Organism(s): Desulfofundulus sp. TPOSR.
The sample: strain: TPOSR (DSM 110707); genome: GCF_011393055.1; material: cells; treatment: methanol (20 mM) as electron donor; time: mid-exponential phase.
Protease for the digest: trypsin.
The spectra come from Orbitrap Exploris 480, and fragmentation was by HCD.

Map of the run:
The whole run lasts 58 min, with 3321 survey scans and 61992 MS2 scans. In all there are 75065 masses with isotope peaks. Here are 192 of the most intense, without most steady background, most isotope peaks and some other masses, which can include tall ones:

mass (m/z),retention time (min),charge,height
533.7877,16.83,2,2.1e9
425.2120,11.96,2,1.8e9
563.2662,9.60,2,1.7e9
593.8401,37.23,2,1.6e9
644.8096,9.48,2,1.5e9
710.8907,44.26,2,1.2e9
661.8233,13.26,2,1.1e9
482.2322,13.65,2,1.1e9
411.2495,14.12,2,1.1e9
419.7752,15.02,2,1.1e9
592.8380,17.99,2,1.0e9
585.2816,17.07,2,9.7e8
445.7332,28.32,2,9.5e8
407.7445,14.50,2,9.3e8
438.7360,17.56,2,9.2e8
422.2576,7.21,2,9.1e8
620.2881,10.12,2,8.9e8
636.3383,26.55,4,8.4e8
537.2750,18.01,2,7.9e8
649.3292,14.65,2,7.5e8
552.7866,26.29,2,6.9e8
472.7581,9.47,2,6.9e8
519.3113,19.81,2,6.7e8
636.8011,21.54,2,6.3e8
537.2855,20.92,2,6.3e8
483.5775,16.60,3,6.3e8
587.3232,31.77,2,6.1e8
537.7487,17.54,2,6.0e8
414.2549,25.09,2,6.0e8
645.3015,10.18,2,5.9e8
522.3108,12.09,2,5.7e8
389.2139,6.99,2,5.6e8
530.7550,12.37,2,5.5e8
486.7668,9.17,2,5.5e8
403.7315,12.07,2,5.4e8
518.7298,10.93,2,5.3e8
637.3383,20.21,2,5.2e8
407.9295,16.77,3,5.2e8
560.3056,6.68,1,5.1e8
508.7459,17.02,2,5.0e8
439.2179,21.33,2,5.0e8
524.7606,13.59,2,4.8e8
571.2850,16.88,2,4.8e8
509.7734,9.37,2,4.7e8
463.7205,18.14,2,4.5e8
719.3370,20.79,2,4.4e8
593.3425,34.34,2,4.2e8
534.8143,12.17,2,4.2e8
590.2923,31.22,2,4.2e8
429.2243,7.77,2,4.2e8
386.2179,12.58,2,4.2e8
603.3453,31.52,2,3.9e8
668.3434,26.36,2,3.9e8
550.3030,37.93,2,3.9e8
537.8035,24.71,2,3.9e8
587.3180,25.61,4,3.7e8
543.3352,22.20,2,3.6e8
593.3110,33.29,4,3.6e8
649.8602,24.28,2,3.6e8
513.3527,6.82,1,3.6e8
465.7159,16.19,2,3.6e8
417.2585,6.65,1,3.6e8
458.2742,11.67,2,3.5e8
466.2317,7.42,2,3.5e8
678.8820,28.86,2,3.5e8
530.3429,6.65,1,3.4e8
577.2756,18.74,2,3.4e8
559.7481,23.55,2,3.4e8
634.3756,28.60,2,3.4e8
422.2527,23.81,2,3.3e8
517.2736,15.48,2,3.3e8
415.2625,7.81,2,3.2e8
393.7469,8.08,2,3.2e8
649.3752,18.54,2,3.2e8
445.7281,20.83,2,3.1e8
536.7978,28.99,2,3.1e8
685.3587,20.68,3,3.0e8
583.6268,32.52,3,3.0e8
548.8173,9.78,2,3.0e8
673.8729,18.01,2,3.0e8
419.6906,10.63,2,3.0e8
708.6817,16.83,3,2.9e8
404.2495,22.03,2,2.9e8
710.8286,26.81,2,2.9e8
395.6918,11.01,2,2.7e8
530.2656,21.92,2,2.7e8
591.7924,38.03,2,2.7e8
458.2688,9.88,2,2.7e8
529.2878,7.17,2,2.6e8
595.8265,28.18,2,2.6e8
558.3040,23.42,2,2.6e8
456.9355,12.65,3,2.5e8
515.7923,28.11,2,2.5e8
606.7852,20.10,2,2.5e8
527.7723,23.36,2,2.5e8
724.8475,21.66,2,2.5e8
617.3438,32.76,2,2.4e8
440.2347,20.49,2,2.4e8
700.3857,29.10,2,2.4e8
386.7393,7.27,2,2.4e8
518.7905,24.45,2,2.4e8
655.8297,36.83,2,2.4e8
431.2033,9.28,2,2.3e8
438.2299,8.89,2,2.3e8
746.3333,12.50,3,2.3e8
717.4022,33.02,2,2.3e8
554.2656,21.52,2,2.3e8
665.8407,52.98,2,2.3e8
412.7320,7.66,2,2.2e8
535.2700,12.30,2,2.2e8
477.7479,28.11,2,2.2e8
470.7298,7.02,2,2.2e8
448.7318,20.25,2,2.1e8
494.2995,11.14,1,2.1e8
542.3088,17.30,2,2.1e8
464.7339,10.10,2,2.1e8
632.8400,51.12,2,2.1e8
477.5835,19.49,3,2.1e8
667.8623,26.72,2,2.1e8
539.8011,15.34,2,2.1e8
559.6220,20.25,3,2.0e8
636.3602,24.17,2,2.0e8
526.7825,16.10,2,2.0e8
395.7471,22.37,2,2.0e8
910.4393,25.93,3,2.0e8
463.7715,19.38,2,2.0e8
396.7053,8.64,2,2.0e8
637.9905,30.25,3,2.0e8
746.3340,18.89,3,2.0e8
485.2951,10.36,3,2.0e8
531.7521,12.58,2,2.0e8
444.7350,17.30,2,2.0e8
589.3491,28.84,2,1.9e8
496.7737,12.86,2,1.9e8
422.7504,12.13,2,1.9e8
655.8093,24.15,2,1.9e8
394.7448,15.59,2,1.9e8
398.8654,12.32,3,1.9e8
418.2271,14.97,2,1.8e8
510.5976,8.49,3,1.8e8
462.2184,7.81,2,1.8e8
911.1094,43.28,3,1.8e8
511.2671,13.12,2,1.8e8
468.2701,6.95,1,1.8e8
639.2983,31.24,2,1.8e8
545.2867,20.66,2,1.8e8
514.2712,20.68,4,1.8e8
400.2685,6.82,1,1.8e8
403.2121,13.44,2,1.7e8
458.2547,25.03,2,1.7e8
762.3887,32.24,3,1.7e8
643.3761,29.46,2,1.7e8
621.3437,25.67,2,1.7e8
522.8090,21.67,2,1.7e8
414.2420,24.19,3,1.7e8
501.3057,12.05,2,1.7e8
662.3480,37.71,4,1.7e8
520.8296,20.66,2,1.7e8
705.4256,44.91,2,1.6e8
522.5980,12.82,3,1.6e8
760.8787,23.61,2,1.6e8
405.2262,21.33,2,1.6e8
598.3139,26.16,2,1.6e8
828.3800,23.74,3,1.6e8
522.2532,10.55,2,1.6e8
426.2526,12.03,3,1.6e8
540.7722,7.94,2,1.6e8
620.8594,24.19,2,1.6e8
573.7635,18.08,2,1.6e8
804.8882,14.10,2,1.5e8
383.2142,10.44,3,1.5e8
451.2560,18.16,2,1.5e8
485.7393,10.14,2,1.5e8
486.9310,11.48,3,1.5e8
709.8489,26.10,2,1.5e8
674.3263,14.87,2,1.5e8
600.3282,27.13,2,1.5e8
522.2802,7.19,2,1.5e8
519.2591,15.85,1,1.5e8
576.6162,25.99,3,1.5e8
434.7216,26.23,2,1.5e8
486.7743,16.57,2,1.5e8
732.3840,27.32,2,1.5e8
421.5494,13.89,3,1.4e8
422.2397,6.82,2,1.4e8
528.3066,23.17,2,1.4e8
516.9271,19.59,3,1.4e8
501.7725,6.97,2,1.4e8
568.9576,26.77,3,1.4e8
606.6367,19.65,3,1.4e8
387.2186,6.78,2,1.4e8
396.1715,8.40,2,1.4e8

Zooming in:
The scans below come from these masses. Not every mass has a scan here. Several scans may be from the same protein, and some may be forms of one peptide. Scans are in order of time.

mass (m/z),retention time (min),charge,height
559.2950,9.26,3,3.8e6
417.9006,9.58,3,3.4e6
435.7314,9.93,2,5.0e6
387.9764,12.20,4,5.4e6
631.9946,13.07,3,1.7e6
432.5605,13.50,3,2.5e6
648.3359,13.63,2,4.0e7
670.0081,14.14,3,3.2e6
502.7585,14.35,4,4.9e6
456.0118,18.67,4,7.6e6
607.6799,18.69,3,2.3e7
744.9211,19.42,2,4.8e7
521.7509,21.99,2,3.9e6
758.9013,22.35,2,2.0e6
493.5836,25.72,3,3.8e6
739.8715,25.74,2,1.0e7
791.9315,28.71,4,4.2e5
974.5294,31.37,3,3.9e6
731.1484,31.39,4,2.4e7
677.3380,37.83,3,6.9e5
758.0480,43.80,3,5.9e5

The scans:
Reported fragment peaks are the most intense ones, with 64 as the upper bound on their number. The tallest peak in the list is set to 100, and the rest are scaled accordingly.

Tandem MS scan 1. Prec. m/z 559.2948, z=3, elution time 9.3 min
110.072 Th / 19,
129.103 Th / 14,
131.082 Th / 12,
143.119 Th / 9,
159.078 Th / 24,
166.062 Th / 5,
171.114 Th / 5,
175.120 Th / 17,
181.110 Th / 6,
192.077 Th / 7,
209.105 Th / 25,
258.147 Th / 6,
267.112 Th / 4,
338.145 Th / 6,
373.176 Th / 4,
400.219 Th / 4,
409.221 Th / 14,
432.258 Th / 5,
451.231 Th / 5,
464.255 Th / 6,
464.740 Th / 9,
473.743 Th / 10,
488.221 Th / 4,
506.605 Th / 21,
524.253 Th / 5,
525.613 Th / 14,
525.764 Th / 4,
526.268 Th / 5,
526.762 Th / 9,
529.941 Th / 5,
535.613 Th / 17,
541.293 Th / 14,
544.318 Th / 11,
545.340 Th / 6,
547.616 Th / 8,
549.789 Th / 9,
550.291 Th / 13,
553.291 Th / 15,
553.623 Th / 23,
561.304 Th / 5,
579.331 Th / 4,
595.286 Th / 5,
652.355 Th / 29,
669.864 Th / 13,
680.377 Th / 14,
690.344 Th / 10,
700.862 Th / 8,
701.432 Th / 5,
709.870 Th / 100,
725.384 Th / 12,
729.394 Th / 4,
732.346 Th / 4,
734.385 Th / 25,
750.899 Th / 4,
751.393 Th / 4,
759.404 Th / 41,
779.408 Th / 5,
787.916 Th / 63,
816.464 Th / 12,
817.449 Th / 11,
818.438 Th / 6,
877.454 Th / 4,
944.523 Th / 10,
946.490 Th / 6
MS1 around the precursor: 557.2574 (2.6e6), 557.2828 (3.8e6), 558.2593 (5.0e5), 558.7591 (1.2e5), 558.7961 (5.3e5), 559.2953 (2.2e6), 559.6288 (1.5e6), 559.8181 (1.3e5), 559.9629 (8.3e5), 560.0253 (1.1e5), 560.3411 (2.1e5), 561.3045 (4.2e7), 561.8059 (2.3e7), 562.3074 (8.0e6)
Sequence: AHESGIHQDGVLKER [confident, 99%]
Ions assigned: 175.120 [y1 +R]; 432.258 [y3 +KE]; 545.340 [y4 +L]; 701.432 [y6 +GV]; 816.464 [y7 +D]; 944.523 [y8 +Q]; 541.293 [y9(2+) +H]; 669.864 [y12(2+) +SGI]; 734.385 [y13(2+) +E]; 535.613 [y14(3+) +H]; 209.105 [b2 +AH]; 338.145 [b3 +E]; 595.286 [b6 +SGI]; 732.346 [b7 +H]; 488.221 [b9(2+) +QD]; 400.219 [y7-17(2+)]; 464.255 [y8-17(2+)]; 725.384 [y13-18(2+)]; 181.110 [a2]; 553.291 [p-18(3+)]; 553.623 [p-17(3+)]; 258.147 [internal SGI]; 110.072 [Imm-H]

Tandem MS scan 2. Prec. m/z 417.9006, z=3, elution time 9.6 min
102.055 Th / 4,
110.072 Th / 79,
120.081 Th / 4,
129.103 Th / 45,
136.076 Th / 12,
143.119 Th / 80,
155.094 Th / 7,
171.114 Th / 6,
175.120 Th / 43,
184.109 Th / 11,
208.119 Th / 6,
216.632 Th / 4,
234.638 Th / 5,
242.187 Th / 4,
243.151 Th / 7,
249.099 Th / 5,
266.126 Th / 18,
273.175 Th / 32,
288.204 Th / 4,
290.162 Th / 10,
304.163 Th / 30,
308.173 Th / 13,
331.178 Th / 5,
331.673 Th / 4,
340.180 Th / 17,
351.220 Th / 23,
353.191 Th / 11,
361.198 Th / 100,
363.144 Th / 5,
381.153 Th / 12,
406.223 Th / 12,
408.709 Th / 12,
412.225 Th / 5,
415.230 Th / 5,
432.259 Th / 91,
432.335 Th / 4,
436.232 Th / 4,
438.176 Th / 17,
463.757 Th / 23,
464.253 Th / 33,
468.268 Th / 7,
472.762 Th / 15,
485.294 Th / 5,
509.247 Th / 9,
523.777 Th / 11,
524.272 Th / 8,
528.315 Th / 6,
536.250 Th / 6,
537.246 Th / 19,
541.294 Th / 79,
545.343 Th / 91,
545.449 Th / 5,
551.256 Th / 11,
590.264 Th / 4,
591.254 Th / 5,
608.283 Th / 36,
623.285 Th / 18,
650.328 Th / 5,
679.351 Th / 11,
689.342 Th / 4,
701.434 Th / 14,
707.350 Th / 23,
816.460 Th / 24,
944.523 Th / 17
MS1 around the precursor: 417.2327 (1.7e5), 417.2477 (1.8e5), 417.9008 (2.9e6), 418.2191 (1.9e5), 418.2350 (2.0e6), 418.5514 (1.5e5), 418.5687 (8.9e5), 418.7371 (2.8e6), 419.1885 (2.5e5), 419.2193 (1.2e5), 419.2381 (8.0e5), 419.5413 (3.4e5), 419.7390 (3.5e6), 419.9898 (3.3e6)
Relative to scan 1, the neutral mass is about 424.18 Da lighter. The peaks in common include scan 1's y1, y3, y4, y6, y7, y8 and y9(2+).
Sequence: GIHQDGVLKER [confident, 99%]
Ions assigned: 175.120 [y1 +R]; 304.163 [y2 +E]; 432.259 [y3 +K]; 216.632 [y3(2+)]; 545.343 [y4 +L]; 273.175 [y4(2+)]; 701.434 [y6 +GV]; 351.220 [y6(2+)]; 816.460 [y7 +D]; 944.523 [y8 +Q]; 472.762 [y8(2+)]; 541.294 [y9(2+) +H]; 361.198 [y9(3+)]; 171.114 [b2 +GI]; 308.173 [b3 +H]; 436.232 [b4 +Q]; 551.256 [b5 +D]; 608.283 [b6 +G]; 707.350 [b7 +V]; 415.230 [y3-17]; 208.119 [y3-17(2+)]; 528.315 [y4-17]; 463.757 [y8-18(2+)]; 464.253 [y8-17(2+)]; 290.162 [b3-18]; 591.254 [b6-17]; 689.342 [b7-18]; 143.119 [a2]; 679.351 [a7]; 412.225 [p-17(3+)]; 242.187 [internal LK]; 266.126 [internal HQ]; 381.153 [internal HQD]; 438.176 [internal HQDG]; 102.055 [Imm-E]; 110.072 [Imm-H]

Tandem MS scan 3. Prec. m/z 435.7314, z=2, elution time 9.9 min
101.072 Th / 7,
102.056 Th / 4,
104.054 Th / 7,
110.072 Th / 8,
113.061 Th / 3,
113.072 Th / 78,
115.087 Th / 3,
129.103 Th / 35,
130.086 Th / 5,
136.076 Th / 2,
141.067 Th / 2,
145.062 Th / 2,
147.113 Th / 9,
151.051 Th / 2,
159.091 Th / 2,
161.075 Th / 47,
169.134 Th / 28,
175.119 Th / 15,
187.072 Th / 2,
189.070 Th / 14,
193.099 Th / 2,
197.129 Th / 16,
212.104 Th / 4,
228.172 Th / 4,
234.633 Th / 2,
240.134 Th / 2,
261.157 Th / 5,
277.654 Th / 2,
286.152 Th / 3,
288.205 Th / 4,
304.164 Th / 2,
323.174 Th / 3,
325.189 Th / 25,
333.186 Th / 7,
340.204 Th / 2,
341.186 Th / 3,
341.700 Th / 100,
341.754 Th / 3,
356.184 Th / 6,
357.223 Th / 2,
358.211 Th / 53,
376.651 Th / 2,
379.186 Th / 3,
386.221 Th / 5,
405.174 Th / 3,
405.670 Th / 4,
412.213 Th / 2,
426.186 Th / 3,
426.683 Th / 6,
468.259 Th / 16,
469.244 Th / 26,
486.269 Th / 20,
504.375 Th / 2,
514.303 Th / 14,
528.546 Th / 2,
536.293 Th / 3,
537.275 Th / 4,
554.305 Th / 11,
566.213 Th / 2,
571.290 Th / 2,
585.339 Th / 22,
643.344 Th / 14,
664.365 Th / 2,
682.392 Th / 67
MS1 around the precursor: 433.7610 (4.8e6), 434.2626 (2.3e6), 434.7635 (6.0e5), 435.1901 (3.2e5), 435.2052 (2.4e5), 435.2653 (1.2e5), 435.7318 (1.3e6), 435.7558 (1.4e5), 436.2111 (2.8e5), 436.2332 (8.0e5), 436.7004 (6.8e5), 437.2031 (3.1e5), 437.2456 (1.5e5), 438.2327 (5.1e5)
Sequence: GMPVQPNK [confident, 99%]
Ions assigned: 147.113 [y1 +K]; 261.157 [y2 +N]; 358.211 [y3 +P]; 486.269 [y4 +Q]; 585.339 [y5 +V]; 682.392 [y6 +P]; 341.700 [y6(2+)]; 189.070 [b2 +GM]; 129.103 [y1-18]; 130.086 [y1-17]; 341.186 [y3-17]; 468.259 [y4-18]; 469.244 [y4-17]; 333.186 [y6-17(2+)]; 161.075 [a2]; 169.134 [internal PV-28]; 197.129 [internal PV]; 212.104 [internal PN]; 325.189 [internal PVQ]; 101.072 [Imm-Q]; 104.054 [Imm-M]

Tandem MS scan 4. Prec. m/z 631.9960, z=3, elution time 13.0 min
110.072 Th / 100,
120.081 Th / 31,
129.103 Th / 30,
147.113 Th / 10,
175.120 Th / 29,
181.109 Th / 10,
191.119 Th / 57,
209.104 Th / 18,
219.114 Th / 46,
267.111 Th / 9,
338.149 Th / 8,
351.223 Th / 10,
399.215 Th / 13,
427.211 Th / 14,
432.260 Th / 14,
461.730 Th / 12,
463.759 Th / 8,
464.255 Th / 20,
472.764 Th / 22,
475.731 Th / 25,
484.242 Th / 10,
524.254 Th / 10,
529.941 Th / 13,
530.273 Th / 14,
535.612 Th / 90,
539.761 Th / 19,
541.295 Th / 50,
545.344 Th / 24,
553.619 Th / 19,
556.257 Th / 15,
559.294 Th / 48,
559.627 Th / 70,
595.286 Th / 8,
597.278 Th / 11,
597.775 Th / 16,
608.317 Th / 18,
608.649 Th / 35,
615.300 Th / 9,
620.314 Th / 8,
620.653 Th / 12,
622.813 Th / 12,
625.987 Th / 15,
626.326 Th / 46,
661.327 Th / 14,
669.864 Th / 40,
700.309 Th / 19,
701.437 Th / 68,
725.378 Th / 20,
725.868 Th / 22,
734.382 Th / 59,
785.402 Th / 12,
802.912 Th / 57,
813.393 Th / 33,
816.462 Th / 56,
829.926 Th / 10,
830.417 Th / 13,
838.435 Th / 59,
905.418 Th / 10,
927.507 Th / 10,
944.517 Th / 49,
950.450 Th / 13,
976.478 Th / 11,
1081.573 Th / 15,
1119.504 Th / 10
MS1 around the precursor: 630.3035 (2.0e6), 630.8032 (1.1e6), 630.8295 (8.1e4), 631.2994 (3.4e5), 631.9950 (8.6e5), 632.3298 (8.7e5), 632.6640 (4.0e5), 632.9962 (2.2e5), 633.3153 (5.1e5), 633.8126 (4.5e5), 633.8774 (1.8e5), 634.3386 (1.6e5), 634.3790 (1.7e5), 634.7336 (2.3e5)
Compared with scan 1, the neutral mass is about 218.10 Da heavier. Recurring here: that scan's y4, y6, y7, y8, y9(2+), y12(2+), y13(2+) and y14(3+). Shifted by that mass, divided by the ion's charge: that scan's b2 to 427.211 (b4 here), b3 to 556.257 (b5 here), b6 to 813.393 (b8 here), b7 to 950.450 (b9 here), b9(2+) to 597.278 (b11(2+) here).
Sequence: AFAHESGIHQDGVLKER [confident, 99%]
Ions assigned: 175.120 [y1 +R]; 432.260 [y3 +KE]; 545.344 [y4 +L]; 701.437 [y6 +GV]; 351.223 [y6(2+)]; 816.462 [y7 +D]; 944.517 [y8 +Q]; 472.764 [y8(2+)]; 1081.573 [y9 +H]; 541.295 [y9(2+)]; 669.864 [y12(2+) +SGI]; 734.382 [y13(2+) +E]; 802.912 [y14(2+) +H]; 535.612 [y14(3+)]; 838.435 [y15(2+) +A]; 559.294 [y15(3+)]; 608.317 [y16(3+) +F]; 219.114 [b2 +AF]; 427.211 [b4 +AH]; 556.257 [b5 +E]; 700.309 [b7 +SG]; 813.393 [b8 +I]; 950.450 [b9 +H]; 475.731 [b9(2+)]; 539.761 [b10(2+) +Q]; 597.278 [b11(2+) +D]; 927.507 [y8-17]; 463.759 [y8-18(2+)]; 464.255 [y8-17(2+)]; 725.378 [y13-18(2+)]; 725.868 [y13-17(2+)]; 829.926 [y15-17(2+)]; 191.119 [a2]; 399.215 [a4]; 785.402 [a8]; 625.987 [p-18(3+)]; 626.326 [p-17(3+)]; 181.109 [internal AH-28]; 209.104 [internal AH]; 267.111 [internal HE]; 338.149 [internal AHE]; 110.072 [Imm-H]; 120.081 [Imm-F]; 559.627 [y15(3+) 13C]; 597.775 [b11(2+) 13C]; 608.649 [y16(3+) 13C]

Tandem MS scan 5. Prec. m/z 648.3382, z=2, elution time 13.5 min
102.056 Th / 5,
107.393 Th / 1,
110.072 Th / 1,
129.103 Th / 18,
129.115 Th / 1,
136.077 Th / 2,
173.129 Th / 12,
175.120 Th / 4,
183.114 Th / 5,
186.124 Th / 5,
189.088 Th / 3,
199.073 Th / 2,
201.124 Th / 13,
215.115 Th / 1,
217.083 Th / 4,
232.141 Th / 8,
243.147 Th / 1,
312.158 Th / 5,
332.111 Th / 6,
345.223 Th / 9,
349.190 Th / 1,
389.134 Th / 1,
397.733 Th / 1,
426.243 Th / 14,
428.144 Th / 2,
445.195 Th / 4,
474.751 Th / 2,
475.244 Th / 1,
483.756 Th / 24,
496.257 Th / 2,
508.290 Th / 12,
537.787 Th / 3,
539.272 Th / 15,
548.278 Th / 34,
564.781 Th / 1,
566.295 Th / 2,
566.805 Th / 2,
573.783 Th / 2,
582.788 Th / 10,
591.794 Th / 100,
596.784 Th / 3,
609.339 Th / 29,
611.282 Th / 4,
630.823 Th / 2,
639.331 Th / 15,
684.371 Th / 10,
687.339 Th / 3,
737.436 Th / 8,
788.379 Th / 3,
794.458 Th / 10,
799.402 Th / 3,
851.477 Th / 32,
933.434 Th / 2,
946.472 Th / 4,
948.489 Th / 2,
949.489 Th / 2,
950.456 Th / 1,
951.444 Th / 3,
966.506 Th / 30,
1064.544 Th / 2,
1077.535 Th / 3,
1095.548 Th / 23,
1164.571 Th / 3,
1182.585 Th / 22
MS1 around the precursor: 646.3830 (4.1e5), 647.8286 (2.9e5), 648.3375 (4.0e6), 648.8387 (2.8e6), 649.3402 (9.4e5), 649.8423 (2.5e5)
Sequence: ISEN[Deamidated]GGKTYLGR [confident, 99%]
Ions assigned: 175.120 [y1 +R]; 232.141 [y2 +G]; 345.223 [y3 +L]; 508.290 [y4 +Y]; 609.339 [y5 +T]; 737.436 [y6 +K]; 794.458 [y7 +G]; 397.733 [y7(2+)]; 851.477 [y8 +G]; 426.243 [y8(2+)]; 966.506 [y9 +N[Deamidated]]; 483.756 [y9(2+)]; 1095.548 [y10 +E]; 548.278 [y10(2+)]; 1182.585 [y11 +S]; 591.794 [y11(2+)]; 201.124 [b2 +IS]; 445.195 [b4 +EN[Deamidated]]; 687.339 [b7 +GGK]; 788.379 [b8 +T]; 951.444 [b9 +Y]; 215.115 [y2-17]; 948.489 [y9-18]; 474.751 [y9-18(2+)]; 475.244 [y9-17(2+)]; 1077.535 [y10-18]; 539.272 [y10-18(2+)]; 1164.571 [y11-18]; 582.788 [y11-18(2+)]; 183.114 [b2-18]; 312.158 [b3-18]; 933.434 [b9-18]; 173.129 [a2]; 639.331 [p-18(2+)]; 186.124 [internal GK]; 189.088 [internal SE-28]; 199.073 [internal SE-18]; 217.083 [internal SE]; 243.147 [internal GGK]; 332.111 [internal SEN[Deamidated]]; 389.134 [internal SEN[Deamidated]G]; 102.056 [Imm-E]; 129.115 [Imm-R]; 136.077 [Imm-Y]

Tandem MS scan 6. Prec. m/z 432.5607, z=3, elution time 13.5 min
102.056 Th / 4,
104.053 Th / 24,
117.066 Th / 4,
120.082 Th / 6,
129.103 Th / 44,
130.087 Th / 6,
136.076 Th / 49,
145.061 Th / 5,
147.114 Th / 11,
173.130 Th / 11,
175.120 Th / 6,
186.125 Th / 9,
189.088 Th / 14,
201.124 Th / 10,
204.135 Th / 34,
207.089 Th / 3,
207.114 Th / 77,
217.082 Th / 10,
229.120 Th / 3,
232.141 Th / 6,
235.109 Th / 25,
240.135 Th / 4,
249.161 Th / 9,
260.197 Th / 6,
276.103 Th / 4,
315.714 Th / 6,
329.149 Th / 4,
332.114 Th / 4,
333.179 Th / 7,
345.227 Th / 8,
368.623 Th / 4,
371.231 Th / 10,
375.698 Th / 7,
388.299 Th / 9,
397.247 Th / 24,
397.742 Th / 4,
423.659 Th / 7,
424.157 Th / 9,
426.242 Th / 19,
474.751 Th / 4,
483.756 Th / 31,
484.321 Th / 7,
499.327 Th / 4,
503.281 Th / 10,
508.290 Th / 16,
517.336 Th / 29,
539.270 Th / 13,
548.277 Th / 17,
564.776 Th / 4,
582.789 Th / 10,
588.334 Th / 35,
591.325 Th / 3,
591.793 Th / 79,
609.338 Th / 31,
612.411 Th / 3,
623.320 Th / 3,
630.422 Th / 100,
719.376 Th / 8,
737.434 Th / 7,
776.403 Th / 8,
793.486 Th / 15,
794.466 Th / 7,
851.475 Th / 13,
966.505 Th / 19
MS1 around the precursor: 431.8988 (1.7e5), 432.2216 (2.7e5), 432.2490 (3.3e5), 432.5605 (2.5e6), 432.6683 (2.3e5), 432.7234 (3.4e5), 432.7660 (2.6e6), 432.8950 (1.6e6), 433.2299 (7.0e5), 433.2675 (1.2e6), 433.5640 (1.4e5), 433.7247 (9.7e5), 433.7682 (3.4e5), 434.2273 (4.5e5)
The same neutral mass as scan 5, in a different charge state and at about the same time. Shared peaks include scan 5's y5, y6, y8, y8(2+), y9, y9(2+), y10(2+) and y11(2+).
Sequence: ISEN[Deamidated]GGKTYLGR [confident, 99%]
Ions assigned: 175.120 [y1 +R]; 232.141 [y2 +G]; 345.227 [y3 +L]; 508.290 [y4 +Y]; 609.338 [y5 +T]; 737.434 [y6 +K]; 851.475 [y8 +GG]; 426.242 [y8(2+)]; 966.505 [y9 +N[Deamidated]]; 483.756 [y9(2+)]; 548.277 [y10(2+) +E]; 591.793 [y11(2+) +S]; 201.124 [b2 +IS]; 591.325 [y5-18]; 474.751 [y9-18(2+)]; 539.270 [y10-18(2+)]; 582.789 [y11-18(2+)]; 173.130 [a2]; 102.056 [Imm-E]; 136.076 [Imm-Y]

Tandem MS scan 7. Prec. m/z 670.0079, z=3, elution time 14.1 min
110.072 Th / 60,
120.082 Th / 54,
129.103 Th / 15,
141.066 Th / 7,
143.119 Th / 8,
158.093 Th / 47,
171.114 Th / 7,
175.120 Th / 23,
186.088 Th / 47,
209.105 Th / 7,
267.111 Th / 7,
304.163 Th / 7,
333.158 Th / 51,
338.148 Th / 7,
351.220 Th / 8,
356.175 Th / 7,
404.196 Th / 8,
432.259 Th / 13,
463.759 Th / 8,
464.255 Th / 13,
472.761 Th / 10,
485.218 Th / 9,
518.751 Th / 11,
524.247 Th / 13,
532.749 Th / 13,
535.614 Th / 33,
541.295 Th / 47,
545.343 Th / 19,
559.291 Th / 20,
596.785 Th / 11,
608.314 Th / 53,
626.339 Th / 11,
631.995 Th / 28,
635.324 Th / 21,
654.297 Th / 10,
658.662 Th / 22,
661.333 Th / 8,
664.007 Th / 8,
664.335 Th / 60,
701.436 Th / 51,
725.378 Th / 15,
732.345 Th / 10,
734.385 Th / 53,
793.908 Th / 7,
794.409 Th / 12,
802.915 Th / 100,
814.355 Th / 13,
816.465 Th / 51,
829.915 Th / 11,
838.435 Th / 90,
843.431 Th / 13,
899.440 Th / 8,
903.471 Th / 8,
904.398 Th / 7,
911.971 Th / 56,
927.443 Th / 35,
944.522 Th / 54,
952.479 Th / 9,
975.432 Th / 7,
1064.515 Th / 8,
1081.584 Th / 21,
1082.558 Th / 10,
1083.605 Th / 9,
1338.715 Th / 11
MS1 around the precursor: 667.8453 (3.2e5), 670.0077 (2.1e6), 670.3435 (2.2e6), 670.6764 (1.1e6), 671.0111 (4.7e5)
Against scan 4, the neutral mass is about 114.04 Da heavier. Shared peaks include that scan's y8(2+), y9, y9(2+), y13(2+), y14(2+), y15(2+), y15(3+) and y16(3+). Moved by the same mass, divided by the ion's charge: that scan's b2 to 333.158 (b3 here), b7 to 814.355 (b8 here), b8 to 927.443 (b9 here), b9(2+) to 532.749 (b10(2+) here), b10(2+) to 596.785 (b11(2+) here).
Sequence: NAFAHESGIHQDGVLKER [confident, 99%]
Ions assigned: 175.120 [y1 +R]; 304.163 [y2 +E]; 432.259 [y3 +K]; 545.343 [y4 +L]; 701.436 [y6 +GV]; 351.220 [y6(2+)]; 816.465 [y7 +D]; 944.522 [y8 +Q]; 472.761 [y8(2+)]; 1081.584 [y9 +H]; 541.295 [y9(2+)]; 626.339 [y11(2+) +GI]; 1338.715 [y12 +S]; 734.385 [y13(2+) +E]; 802.915 [y14(2+) +H]; 838.435 [y15(2+) +A]; 559.291 [y15(3+)]; 911.971 [y16(2+) +F]; 608.314 [y16(3+)]; 631.995 [y17(3+) +A]; 186.088 [b2 +NA]; 333.158 [b3 +F]; 404.196 [b4 +A]; 814.355 [b8]; 927.443 [b9 +I]; 532.749 [b10(2+) +H]; 596.785 [b11(2+) +Q]; 654.297 [b12(2+) +D]; 732.345 [b14(2+) +GV]; 463.759 [y8-18(2+)]; 464.255 [y8-17(2+)]; 725.378 [y13-18(2+)]; 793.908 [y14-18(2+)]; 794.409 [y14-17(2+)]; 829.915 [y15-17(2+)]; 158.093 [a2]; 899.440 [a9]; 664.007 [p-18(3+)]; 664.335 [p-17(3+)]; 143.119 [internal GI-28]; 171.114 [internal GI]; 209.105 [internal AH]; 267.111 [internal HE]; 338.148 [internal AHE]; 356.175 [internal FAH]; 485.218 [internal FAHE]; 110.072 [Imm-H]; 120.082 [Imm-F]

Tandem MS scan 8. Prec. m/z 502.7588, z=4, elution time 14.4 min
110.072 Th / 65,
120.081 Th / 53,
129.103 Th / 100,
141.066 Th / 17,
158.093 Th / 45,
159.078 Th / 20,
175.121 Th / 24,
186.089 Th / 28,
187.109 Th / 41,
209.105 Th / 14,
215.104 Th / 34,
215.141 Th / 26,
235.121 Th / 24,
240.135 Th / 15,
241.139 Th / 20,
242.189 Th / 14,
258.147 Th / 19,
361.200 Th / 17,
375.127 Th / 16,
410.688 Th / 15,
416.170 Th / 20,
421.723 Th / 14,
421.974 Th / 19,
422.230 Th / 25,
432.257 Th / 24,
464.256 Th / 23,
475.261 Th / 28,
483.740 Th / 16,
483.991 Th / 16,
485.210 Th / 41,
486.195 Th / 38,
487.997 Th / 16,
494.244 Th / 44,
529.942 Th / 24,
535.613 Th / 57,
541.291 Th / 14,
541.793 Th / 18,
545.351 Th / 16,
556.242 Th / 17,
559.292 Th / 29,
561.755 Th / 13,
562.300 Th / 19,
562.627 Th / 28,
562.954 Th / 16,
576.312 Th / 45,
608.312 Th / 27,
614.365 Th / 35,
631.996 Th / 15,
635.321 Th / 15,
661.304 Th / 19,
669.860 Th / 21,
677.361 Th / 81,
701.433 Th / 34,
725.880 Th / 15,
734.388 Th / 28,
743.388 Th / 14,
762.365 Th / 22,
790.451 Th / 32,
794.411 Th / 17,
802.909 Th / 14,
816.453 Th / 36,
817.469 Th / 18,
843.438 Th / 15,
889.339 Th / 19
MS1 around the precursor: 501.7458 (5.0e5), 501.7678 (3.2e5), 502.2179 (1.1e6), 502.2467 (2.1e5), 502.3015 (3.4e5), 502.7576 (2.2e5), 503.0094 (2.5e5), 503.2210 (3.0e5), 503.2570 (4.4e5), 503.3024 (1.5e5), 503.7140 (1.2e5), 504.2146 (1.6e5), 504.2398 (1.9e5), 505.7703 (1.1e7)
Same neutral mass as scan 7, in a different charge state and at about the same time. Shared peaks include that scan's y6, y7, y9(2+), y13(2+), y14(2+), y15(3+), y16(3+) and y17(3+).
Sequence: NAFAHESGIHQDGVLKER [confident, 99%]
Ions assigned: 175.121 [y1 +R]; 432.257 [y3 +KE]; 545.351 [y4 +L]; 701.433 [y6 +GV]; 816.453 [y7 +D]; 541.291 [y9(2+) +HQ]; 361.200 [y9(3+)]; 669.860 [y12(2+) +SGI]; 734.388 [y13(2+) +E]; 802.909 [y14(2+) +H]; 535.613 [y14(3+)]; 559.292 [y15(3+) +A]; 608.312 [y16(3+) +F]; 631.996 [y17(3+) +A]; 186.089 [b2 +NA]; 464.256 [y8-17(2+)]; 725.880 [y13-17(2+)]; 794.411 [y14-17(2+)]; 158.093 [a2]; 240.135 [internal SGI-18]; 258.147 [internal SGI]; 110.072 [Imm-H]; 120.081 [Imm-F]; 541.793 [y9(2+) 13C]

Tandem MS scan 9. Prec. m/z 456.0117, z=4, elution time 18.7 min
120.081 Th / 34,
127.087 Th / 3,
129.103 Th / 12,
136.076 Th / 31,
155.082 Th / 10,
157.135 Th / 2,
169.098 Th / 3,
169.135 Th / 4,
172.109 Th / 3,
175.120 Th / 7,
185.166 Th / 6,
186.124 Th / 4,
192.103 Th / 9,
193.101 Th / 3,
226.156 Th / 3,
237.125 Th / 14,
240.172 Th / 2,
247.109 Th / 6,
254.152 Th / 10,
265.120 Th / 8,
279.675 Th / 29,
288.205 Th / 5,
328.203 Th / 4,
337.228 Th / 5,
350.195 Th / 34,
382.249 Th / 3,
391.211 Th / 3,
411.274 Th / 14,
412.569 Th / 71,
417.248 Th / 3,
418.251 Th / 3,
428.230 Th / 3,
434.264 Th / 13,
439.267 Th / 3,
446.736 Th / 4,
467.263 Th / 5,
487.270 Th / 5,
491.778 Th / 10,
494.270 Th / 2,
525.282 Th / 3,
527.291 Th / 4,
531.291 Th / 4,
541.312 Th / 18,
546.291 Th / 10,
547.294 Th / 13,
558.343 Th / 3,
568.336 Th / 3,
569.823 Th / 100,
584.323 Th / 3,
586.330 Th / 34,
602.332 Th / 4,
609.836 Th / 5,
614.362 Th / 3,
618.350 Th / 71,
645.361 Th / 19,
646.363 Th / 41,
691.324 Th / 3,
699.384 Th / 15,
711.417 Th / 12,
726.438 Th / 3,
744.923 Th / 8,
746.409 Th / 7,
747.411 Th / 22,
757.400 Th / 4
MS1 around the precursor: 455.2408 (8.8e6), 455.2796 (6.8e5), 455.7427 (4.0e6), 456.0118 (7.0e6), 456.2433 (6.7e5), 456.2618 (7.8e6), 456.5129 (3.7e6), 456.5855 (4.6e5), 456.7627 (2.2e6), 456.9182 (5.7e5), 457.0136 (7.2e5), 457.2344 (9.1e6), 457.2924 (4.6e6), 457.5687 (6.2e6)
Sequence: FGKPGVPGVDRPPTQLR [confident, 99%]
Ions assigned: 175.120 [y1 +R]; 288.205 [y2 +L]; 614.362 [y5 +PTQ]; 711.417 [y6 +P]; 434.264 [y7(2+) +R]; 491.778 [y8(2+) +D]; 541.312 [y9(2+) +V]; 569.823 [y10(2+) +G]; 618.350 [y11(2+) +P]; 412.569 [y11(3+)]; 744.923 [y14(2+) +PGV]; 487.270 [b5]; 609.836 [y11-17(2+)]; 547.294 [b11-17(2+)]; 127.087 [internal PG-28]; 155.082 [internal PG]; 186.124 [internal GK]; 226.156 [internal KP]; 254.152 [internal PGV]; 382.249 [internal KPGV]; 428.230 [internal GVDR]; 525.282 [internal PGVDR]; 120.081 [Imm-F]

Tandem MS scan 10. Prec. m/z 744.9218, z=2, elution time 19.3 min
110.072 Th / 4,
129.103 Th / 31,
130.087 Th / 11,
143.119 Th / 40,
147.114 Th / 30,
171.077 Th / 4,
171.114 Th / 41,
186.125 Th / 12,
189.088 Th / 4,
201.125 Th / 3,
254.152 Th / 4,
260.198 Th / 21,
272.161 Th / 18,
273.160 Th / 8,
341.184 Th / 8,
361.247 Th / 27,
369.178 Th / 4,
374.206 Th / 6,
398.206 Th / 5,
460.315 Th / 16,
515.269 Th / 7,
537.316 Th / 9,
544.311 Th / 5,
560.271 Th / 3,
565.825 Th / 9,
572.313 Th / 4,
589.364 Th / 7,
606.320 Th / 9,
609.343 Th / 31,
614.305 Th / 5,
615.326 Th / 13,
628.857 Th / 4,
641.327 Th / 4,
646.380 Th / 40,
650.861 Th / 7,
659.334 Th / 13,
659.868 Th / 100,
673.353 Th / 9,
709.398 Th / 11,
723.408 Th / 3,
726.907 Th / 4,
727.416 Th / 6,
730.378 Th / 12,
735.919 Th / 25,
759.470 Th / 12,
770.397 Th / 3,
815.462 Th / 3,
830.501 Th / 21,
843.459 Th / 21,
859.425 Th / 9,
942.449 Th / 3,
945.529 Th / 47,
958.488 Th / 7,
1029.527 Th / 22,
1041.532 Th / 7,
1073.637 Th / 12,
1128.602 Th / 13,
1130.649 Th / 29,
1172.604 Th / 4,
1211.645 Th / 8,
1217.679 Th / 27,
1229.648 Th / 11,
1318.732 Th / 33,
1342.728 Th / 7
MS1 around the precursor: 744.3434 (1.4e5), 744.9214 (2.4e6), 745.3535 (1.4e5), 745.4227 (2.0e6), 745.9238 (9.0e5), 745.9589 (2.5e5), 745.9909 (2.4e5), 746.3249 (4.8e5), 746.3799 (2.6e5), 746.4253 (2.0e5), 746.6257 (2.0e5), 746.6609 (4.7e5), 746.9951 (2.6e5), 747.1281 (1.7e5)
Sequence: AVTSGKDAIGEVTLK [confident, 99%]
Ions assigned: 147.114 [y1 +K]; 260.198 [y2 +L]; 361.247 [y3 +T]; 460.315 [y4 +V]; 589.364 [y5 +E]; 646.380 [y6 +G]; 759.470 [y7 +I]; 830.501 [y8 +A]; 945.529 [y9 +D]; 537.316 [y10(2+) +K]; 1130.649 [y11 +G]; 565.825 [y11(2+)]; 1217.679 [y12 +S]; 609.343 [y12(2+)]; 1318.732 [y13 +T]; 659.868 [y13(2+)]; 709.398 [y14(2+) +V]; 171.114 [b2 +AV]; 272.161 [b3 +T]; 544.311 [b6 +SGK]; 659.334 [b7 +D]; 730.378 [b8 +A]; 843.459 [b9 +I]; 1029.527 [b11 +GE]; 515.269 [b11(2+)]; 1128.602 [b12 +V]; 1229.648 [b13 +T]; 615.326 [b13(2+)]; 1342.728 [b14 +L]; 129.103 [y1-18]; 130.087 [y1-17]; 650.861 [y13-18(2+)]; 254.152 [b3-18]; 341.184 [b4-18]; 398.206 [b5-18]; 641.327 [b7-18]; 606.320 [b13-18(2+)]; 143.119 [a2]; 815.462 [a9]; 735.919 [p-18(2+)]; 171.077 [internal TS-18]; 186.125 [internal GK]; 189.088 [internal TS]; 201.125 [internal VT]; 273.160 [internal SGK]; 374.206 [internal TSGK]

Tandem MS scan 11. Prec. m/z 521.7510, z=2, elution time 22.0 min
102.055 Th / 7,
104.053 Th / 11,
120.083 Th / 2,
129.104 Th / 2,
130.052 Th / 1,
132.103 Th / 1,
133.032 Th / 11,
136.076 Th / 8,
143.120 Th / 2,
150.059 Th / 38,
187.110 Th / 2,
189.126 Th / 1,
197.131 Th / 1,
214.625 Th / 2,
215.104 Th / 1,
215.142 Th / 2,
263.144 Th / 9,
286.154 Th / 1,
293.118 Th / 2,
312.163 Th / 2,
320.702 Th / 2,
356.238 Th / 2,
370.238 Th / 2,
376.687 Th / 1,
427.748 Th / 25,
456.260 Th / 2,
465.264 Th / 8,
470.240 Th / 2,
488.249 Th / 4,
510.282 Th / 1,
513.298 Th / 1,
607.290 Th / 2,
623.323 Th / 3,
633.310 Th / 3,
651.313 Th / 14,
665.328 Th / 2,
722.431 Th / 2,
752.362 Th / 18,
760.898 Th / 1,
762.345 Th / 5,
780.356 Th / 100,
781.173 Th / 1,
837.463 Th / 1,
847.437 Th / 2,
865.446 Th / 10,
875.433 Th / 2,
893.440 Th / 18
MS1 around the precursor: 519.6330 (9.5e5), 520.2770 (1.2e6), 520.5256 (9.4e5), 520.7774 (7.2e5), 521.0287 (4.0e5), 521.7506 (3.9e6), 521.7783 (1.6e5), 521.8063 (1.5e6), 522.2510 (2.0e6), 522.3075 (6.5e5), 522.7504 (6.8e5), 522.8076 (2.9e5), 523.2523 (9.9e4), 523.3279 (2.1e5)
Sequence: ERTTYEIM [confident, 99%]
Ions assigned: 150.059 [y1 +M]; 263.144 [y2 +I]; 286.154 [b2 +ER]; 488.249 [b4 +TT]; 651.313 [b5 +Y]; 780.356 [b6 +E]; 893.440 [b7 +I]; 470.240 [b4-18]; 762.345 [b6-18]; 875.433 [b7-18]; 102.055 [a1]; 623.323 [a5]; 752.362 [a6]; 865.446 [a7]; 104.053 [Imm-M]; 136.076 [Imm-Y]

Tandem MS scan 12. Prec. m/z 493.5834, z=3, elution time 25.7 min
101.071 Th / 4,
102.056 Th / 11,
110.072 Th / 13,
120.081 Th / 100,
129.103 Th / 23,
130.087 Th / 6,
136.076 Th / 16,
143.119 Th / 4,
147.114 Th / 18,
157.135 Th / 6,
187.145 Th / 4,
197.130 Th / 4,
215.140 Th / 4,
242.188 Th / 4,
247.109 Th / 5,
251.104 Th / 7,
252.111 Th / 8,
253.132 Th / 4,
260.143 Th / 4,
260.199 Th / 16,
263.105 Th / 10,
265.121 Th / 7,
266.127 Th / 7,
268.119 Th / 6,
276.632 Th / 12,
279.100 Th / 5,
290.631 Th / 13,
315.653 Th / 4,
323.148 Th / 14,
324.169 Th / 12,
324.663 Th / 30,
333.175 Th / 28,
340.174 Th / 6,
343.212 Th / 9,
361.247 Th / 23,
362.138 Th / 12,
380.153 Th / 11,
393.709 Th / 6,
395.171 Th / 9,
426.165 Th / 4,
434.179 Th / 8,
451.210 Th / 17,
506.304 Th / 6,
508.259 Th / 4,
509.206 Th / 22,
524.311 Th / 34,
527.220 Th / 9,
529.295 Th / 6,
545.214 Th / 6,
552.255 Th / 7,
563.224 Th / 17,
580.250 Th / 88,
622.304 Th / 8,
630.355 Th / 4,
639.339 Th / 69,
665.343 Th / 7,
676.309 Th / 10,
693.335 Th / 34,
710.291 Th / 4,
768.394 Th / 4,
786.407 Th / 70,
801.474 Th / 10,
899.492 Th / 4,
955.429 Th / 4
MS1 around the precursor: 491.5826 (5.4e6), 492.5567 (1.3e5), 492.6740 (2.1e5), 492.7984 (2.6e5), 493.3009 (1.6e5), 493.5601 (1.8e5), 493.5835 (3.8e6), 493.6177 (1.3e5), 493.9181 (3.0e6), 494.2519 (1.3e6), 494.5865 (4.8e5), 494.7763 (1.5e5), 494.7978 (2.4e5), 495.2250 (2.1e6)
Sequence: ANHQELFDYTIK [confident, 99%]
Ions assigned: 147.114 [y1 +K]; 260.199 [y2 +I]; 361.247 [y3 +T]; 524.311 [y4 +Y]; 639.339 [y5 +D]; 786.407 [y6 +F]; 393.709 [y6(2+)]; 899.492 [y7 +L]; 323.148 [b3 +ANH]; 451.210 [b4 +Q]; 580.250 [b5 +E]; 290.631 [b5(2+)]; 693.335 [b6 +L]; 955.429 [b8 +FD]; 129.103 [y1-18]; 130.087 [y1-17]; 242.188 [y2-18]; 506.304 [y4-18]; 768.394 [y6-18]; 434.179 [b4-17]; 563.224 [b5-17]; 676.309 [b6-17]; 552.255 [a5]; 665.343 [a6]; 187.145 [internal TI-28]; 197.130 [internal TI-18]; 215.140 [internal TI]; 247.109 [internal YT-18]; 251.104 [internal DY-28]; 252.111 [internal NH]; 263.105 [internal FD]; 265.121 [internal YT]; 266.127 [internal HQ]; 279.100 [internal DY]; 395.171 [internal HQE]; 426.165 [internal FDY]; 527.220 [internal FDYT]; 101.071 [Imm-Q]; 102.056 [Imm-E]; 110.072 [Imm-H]; 120.081 [Imm-F]; 136.076 [Imm-Y]

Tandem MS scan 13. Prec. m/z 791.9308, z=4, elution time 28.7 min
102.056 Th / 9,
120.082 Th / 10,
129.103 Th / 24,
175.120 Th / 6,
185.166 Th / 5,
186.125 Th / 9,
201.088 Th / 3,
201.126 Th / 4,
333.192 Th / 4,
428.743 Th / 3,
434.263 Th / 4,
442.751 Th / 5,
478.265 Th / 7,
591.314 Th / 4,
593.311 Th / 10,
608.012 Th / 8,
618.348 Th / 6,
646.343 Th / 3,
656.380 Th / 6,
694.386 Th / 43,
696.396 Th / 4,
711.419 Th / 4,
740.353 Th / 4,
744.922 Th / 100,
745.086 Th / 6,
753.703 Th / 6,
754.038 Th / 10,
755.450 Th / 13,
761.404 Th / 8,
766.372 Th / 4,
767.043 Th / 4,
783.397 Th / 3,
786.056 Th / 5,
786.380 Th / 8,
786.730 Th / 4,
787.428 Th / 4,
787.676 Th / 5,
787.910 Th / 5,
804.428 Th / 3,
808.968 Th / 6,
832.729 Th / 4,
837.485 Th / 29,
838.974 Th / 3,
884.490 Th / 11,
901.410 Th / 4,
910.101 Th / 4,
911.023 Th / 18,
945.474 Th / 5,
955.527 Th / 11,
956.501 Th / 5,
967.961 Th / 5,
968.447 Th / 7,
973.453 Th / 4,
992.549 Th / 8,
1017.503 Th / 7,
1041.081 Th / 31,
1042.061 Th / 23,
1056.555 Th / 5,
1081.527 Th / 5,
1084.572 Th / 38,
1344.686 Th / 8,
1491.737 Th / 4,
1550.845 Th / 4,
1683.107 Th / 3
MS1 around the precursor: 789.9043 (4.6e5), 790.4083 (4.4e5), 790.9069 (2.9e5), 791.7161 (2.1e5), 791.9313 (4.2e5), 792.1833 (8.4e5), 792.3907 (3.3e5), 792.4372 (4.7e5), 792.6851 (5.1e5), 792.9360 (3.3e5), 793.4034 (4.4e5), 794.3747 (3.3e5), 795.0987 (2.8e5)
Compared with scan 9, this peptide measures about 1343.68 Da heavier. Recurring here: that scan's y1, y6, y7(2+), y11(2+) and y14(2+).
Sequence: SRGIELVEAEPYFGKPGVPGVDRPPTQLR [confident, 99%]
Ions assigned: 175.120 [y1 +R]; 711.419 [y6]; 434.263 [y7(2+) +R]; 618.348 [y11(2+)]; 696.396 [y13(2+) +GV]; 744.922 [y14(2+) +P]; 808.968 [y15(2+) +K]; 837.485 [y16(2+) +G]; 911.023 [y17(2+) +F]; 992.549 [y18(2+) +Y]; 1041.081 [y19(2+) +P]; 694.386 [y19(3+)]; 656.380 [b6]; 755.450 [b7 +V]; 884.490 [b8 +E]; 442.751 [b8(2+)]; 955.527 [b9 +A]; 478.265 [b9(2+)]; 1084.572 [b10 +E]; 591.314 [b11(2+) +P]; 1344.686 [b12 +Y]; 1491.737 [b13 +F]; 766.372 [b14-17(2+)]; 956.501 [b18-18(2+)]; 787.428 [p-18(4+)]; 787.676 [p-17(4+)]; 186.125 [internal GK]; 201.088 [internal EA]; 333.192 [internal FGK]; 593.311 [internal PYFGK]; 102.056 [Imm-E]; 120.082 [Imm-F]

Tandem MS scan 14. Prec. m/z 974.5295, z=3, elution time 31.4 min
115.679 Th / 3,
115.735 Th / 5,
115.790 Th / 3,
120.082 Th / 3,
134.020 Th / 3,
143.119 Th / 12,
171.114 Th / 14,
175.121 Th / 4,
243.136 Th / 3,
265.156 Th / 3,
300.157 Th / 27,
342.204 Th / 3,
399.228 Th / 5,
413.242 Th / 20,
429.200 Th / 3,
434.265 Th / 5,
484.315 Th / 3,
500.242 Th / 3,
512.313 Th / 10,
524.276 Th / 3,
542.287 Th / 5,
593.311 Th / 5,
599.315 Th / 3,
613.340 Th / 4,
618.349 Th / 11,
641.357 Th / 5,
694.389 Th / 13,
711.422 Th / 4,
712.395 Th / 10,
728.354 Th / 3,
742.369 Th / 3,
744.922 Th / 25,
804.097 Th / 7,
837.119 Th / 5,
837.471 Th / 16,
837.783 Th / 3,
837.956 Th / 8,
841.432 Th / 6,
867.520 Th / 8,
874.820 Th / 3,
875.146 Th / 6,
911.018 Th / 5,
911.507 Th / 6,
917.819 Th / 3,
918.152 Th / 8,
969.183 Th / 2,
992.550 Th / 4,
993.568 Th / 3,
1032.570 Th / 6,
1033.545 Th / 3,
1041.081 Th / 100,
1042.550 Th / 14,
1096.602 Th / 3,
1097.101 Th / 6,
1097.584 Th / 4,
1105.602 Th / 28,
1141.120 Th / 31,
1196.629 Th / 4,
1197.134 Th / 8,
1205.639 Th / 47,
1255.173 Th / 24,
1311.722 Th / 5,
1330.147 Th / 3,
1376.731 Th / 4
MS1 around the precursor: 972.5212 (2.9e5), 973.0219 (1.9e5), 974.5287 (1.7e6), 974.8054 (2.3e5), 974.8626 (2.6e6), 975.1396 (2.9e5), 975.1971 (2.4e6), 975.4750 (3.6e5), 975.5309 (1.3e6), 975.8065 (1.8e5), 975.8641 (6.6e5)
Against scan 13, the neutral mass is about 243.13 Da lighter. Shared peaks include scan 13's y6, y7(2+), y11(2+), y14(2+), y16(2+), y17(2+), y18(2+) and y19(2+). Moved by the same mass: scan 13's b6 to 413.242 (b4 here), b7 to 512.313 (b5 here), b8 to 641.357 (b6 here), b9 to 712.395 (b7 here), b10 to 841.432 (b8 here).
Sequence: GIELVEAEPYFGKPGVPGVDRPPTQLR [confident, 99%]
Ions assigned: 175.121 [y1 +R]; 711.422 [y6]; 867.520 [y7 +R]; 434.265 [y7(2+)]; 618.349 [y11(2+)]; 744.922 [y14(2+) +PGV]; 837.471 [y16(2+) +GK]; 911.018 [y17(2+) +F]; 992.550 [y18(2+) +Y]; 1041.081 [y19(2+) +P]; 1105.602 [y20(2+) +E]; 1141.120 [y21(2+) +A]; 1205.639 [y22(2+) +E]; 1255.173 [y23(2+) +V]; 1311.722 [y24(2+) +L]; 171.114 [b2 +GI]; 300.157 [b3 +E]; 413.242 [b4 +L]; 512.313 [b5 +V]; 641.357 [b6 +E]; 712.395 [b7 +A]; 841.432 [b8 +E]; 1032.570 [y19-17(2+)]; 1096.602 [y20-18(2+)]; 1196.629 [y22-18(2+)]; 1197.134 [y22-17(2+)]; 694.389 [b7-18]; 1097.584 [b21-17(2+)]; 143.119 [a2]; 484.315 [a5]; 243.136 [internal IE]; 342.204 [internal ELV]; 429.200 [internal VEAE]; 593.311 [internal PYFGK]; 120.082 [Imm-F]; 1097.101 [y20-18(2+) 13C]

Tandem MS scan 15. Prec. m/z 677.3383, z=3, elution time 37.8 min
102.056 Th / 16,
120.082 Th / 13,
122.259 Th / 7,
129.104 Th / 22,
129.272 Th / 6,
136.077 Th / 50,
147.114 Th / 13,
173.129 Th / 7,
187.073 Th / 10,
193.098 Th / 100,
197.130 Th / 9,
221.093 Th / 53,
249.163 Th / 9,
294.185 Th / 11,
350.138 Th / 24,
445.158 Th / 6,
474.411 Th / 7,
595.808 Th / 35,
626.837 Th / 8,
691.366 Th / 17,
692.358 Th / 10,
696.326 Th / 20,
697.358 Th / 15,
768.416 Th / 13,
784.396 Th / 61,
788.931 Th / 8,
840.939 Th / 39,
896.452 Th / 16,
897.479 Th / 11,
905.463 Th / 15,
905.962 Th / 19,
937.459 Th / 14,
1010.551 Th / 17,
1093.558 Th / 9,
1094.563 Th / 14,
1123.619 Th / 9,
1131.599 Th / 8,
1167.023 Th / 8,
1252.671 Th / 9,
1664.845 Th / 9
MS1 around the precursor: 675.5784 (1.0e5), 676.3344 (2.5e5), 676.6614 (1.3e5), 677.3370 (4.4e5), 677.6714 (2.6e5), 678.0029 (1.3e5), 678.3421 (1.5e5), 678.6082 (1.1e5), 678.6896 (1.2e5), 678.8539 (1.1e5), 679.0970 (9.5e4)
Sequence: GYELGEEELNKAFQQFK [confident, 99%]
Ions assigned: 147.114 [y1 +K]; 294.185 [y2 +F]; 768.416 [y6]; 1010.551 [y8 +NK]; 1123.619 [y9 +L]; 1252.671 [y10 +E]; 626.837 [y10(2+)]; 691.366 [y11(2+) +E]; 784.396 [y13(2+) +GE]; 840.939 [y14(2+) +L]; 905.463 [y15(2+) +E]; 221.093 [b2 +GY]; 350.138 [b3 +E]; 129.104 [y1-18]; 896.452 [y15-18(2+)]; 193.098 [a2]; 187.073 [internal GE]; 445.158 [internal GEEE]; 102.056 [Imm-E]; 120.082 [Imm-F]; 136.077 [Imm-Y]; 905.962 [y15(2+) 13C]

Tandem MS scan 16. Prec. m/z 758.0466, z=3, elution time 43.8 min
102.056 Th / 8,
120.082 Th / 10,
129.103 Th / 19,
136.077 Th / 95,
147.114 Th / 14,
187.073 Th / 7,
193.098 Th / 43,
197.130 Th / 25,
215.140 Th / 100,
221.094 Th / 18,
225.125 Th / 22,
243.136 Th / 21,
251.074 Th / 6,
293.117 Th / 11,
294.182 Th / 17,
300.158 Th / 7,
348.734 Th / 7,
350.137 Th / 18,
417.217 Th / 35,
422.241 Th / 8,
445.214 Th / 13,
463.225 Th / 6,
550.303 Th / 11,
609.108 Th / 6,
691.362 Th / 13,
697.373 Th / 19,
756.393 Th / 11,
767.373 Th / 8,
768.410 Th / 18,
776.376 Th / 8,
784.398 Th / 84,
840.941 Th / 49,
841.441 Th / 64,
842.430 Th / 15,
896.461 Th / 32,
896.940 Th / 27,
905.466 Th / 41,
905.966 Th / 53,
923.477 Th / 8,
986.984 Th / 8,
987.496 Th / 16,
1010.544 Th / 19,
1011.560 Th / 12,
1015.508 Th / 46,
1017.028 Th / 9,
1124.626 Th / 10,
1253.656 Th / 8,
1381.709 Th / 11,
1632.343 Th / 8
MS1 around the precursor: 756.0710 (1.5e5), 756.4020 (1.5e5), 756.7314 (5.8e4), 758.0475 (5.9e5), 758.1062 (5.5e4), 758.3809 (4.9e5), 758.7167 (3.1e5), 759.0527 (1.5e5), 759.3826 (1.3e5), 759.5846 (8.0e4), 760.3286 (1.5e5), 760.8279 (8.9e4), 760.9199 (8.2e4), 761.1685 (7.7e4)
Compared with scan 15, this peptide measures about 242.12 Da heavier. Recurring here: that scan's y1, y2, y6, y8, y11(2+), y13(2+), y14(2+) and y15(2+). Shifted by that mass: that scan's b2 to 463.225 (b4 here).
Sequence: ELGYELGEEELNKAFQQFK [confident, 99%]
Ions assigned: 147.114 [y1 +K]; 294.182 [y2 +F]; 422.241 [y3 +Q]; 550.303 [y4 +Q]; 697.373 [y5 +F]; 768.410 [y6 +A]; 1010.544 [y8 +NK]; 1381.709 [y11 +EEL]; 691.362 [y11(2+)]; 784.398 [y13(2+) +GE]; 840.941 [y14(2+) +L]; 905.466 [y15(2+) +E]; 986.984 [y16(2+) +Y]; 1015.508 [y17(2+) +G]; 243.136 [b2 +EL]; 300.158 [b3 +G]; 463.225 [b4 +Y]; 129.103 [y1-18]; 896.461 [y15-18(2+)]; 896.940 [y15-17(2+)]; 225.125 [b2-18]; 445.214 [b4-18]; 102.056 [a1]; 215.140 [a2]; 187.073 [internal GE]; 193.098 [internal GY-28]; 221.094 [internal GY]; 293.117 [internal YE]; 350.137 [internal GYE]; 120.082 [Imm-F]; 136.077 [Imm-Y]; 841.441 [y14(2+) 13C]; 905.966 [y15(2+) 13C]

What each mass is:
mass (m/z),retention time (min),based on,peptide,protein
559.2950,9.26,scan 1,AHESGIHQDGVLKER,leuA
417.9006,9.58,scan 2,GIHQDGVLKER,leuA
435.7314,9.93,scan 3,GMPVQPNK,leuA
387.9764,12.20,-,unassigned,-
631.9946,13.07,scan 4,AFAHESGIHQDGVLKER,leuA
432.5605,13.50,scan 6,ISEN[Deamidated]GGKTYLGR,leuA
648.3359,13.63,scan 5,ISEN[Deamidated]GGKTYLGR,leuA
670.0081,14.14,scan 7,NAFAHESGIHQDGVLKER,leuA
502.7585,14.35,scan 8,NAFAHESGIHQDGVLKER,leuA
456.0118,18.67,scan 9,FGKPGVPGVDRPPTQLR,2-oxoglutarate ferredoxin oxidoreductase subunit alpha (A0A1M6HUB1)
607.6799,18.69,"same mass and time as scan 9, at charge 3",FGKPGVPGVDRPPTQLR,2-oxoglutarate ferredoxin oxidoreductase subunit alpha (A0A1M6HUB1)
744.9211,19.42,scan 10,AVTSGKDAIGEVTLK,leuA
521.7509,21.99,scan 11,ERTTYEIM,leuA
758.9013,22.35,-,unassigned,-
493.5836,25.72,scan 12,ANHQELFDYTIK,2-oxoglutarate ferredoxin oxidoreductase subunit alpha (A0A1M6HUB1)
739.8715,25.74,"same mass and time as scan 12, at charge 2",ANHQELFDYTIK,2-oxoglutarate ferredoxin oxidoreductase subunit alpha (A0A1M6HUB1)
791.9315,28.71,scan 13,SRGIELVEAEPYFGKPGVPGVDRPPTQLR,2-oxoglutarate ferredoxin oxidoreductase subunit alpha (A0A1M6HUB1)
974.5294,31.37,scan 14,GIELVEAEPYFGKPGVPGVDRPPTQLR,2-oxoglutarate ferredoxin oxidoreductase subunit alpha (A0A1M6HUB1)
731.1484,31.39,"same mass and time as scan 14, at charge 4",GIELVEAEPYFGKPGVPGVDRPPTQLR,2-oxoglutarate ferredoxin oxidoreductase subunit alpha (A0A1M6HUB1)
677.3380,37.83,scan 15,GYELGEEELNKAFQQFK,leuA
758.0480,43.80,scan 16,ELGYELGEEELNKAFQQFK,leuA

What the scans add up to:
- Scans 1, 2, 3, 4, 5, 6, 7, 8, 10, 11, 15 and 16: 10 peptides of 2-isopropylmalate synthase (leuA, A0A1M6E579, Desulfofundulus thermosubterraneus). These scans cover residues 278-285, 291-314, 343-361 and 452-478 of its 514 residues.
- Scans 9, 12, 13 and 14: 4 peptides of 2-oxoglutarate ferredoxin oxidoreductase subunit alpha (SAMN02745219_02100, A0A1M6HUB1, Desulfofundulus thermosubterraneus). These scans cover residues 148-159 and 193-221 of its 362 residues.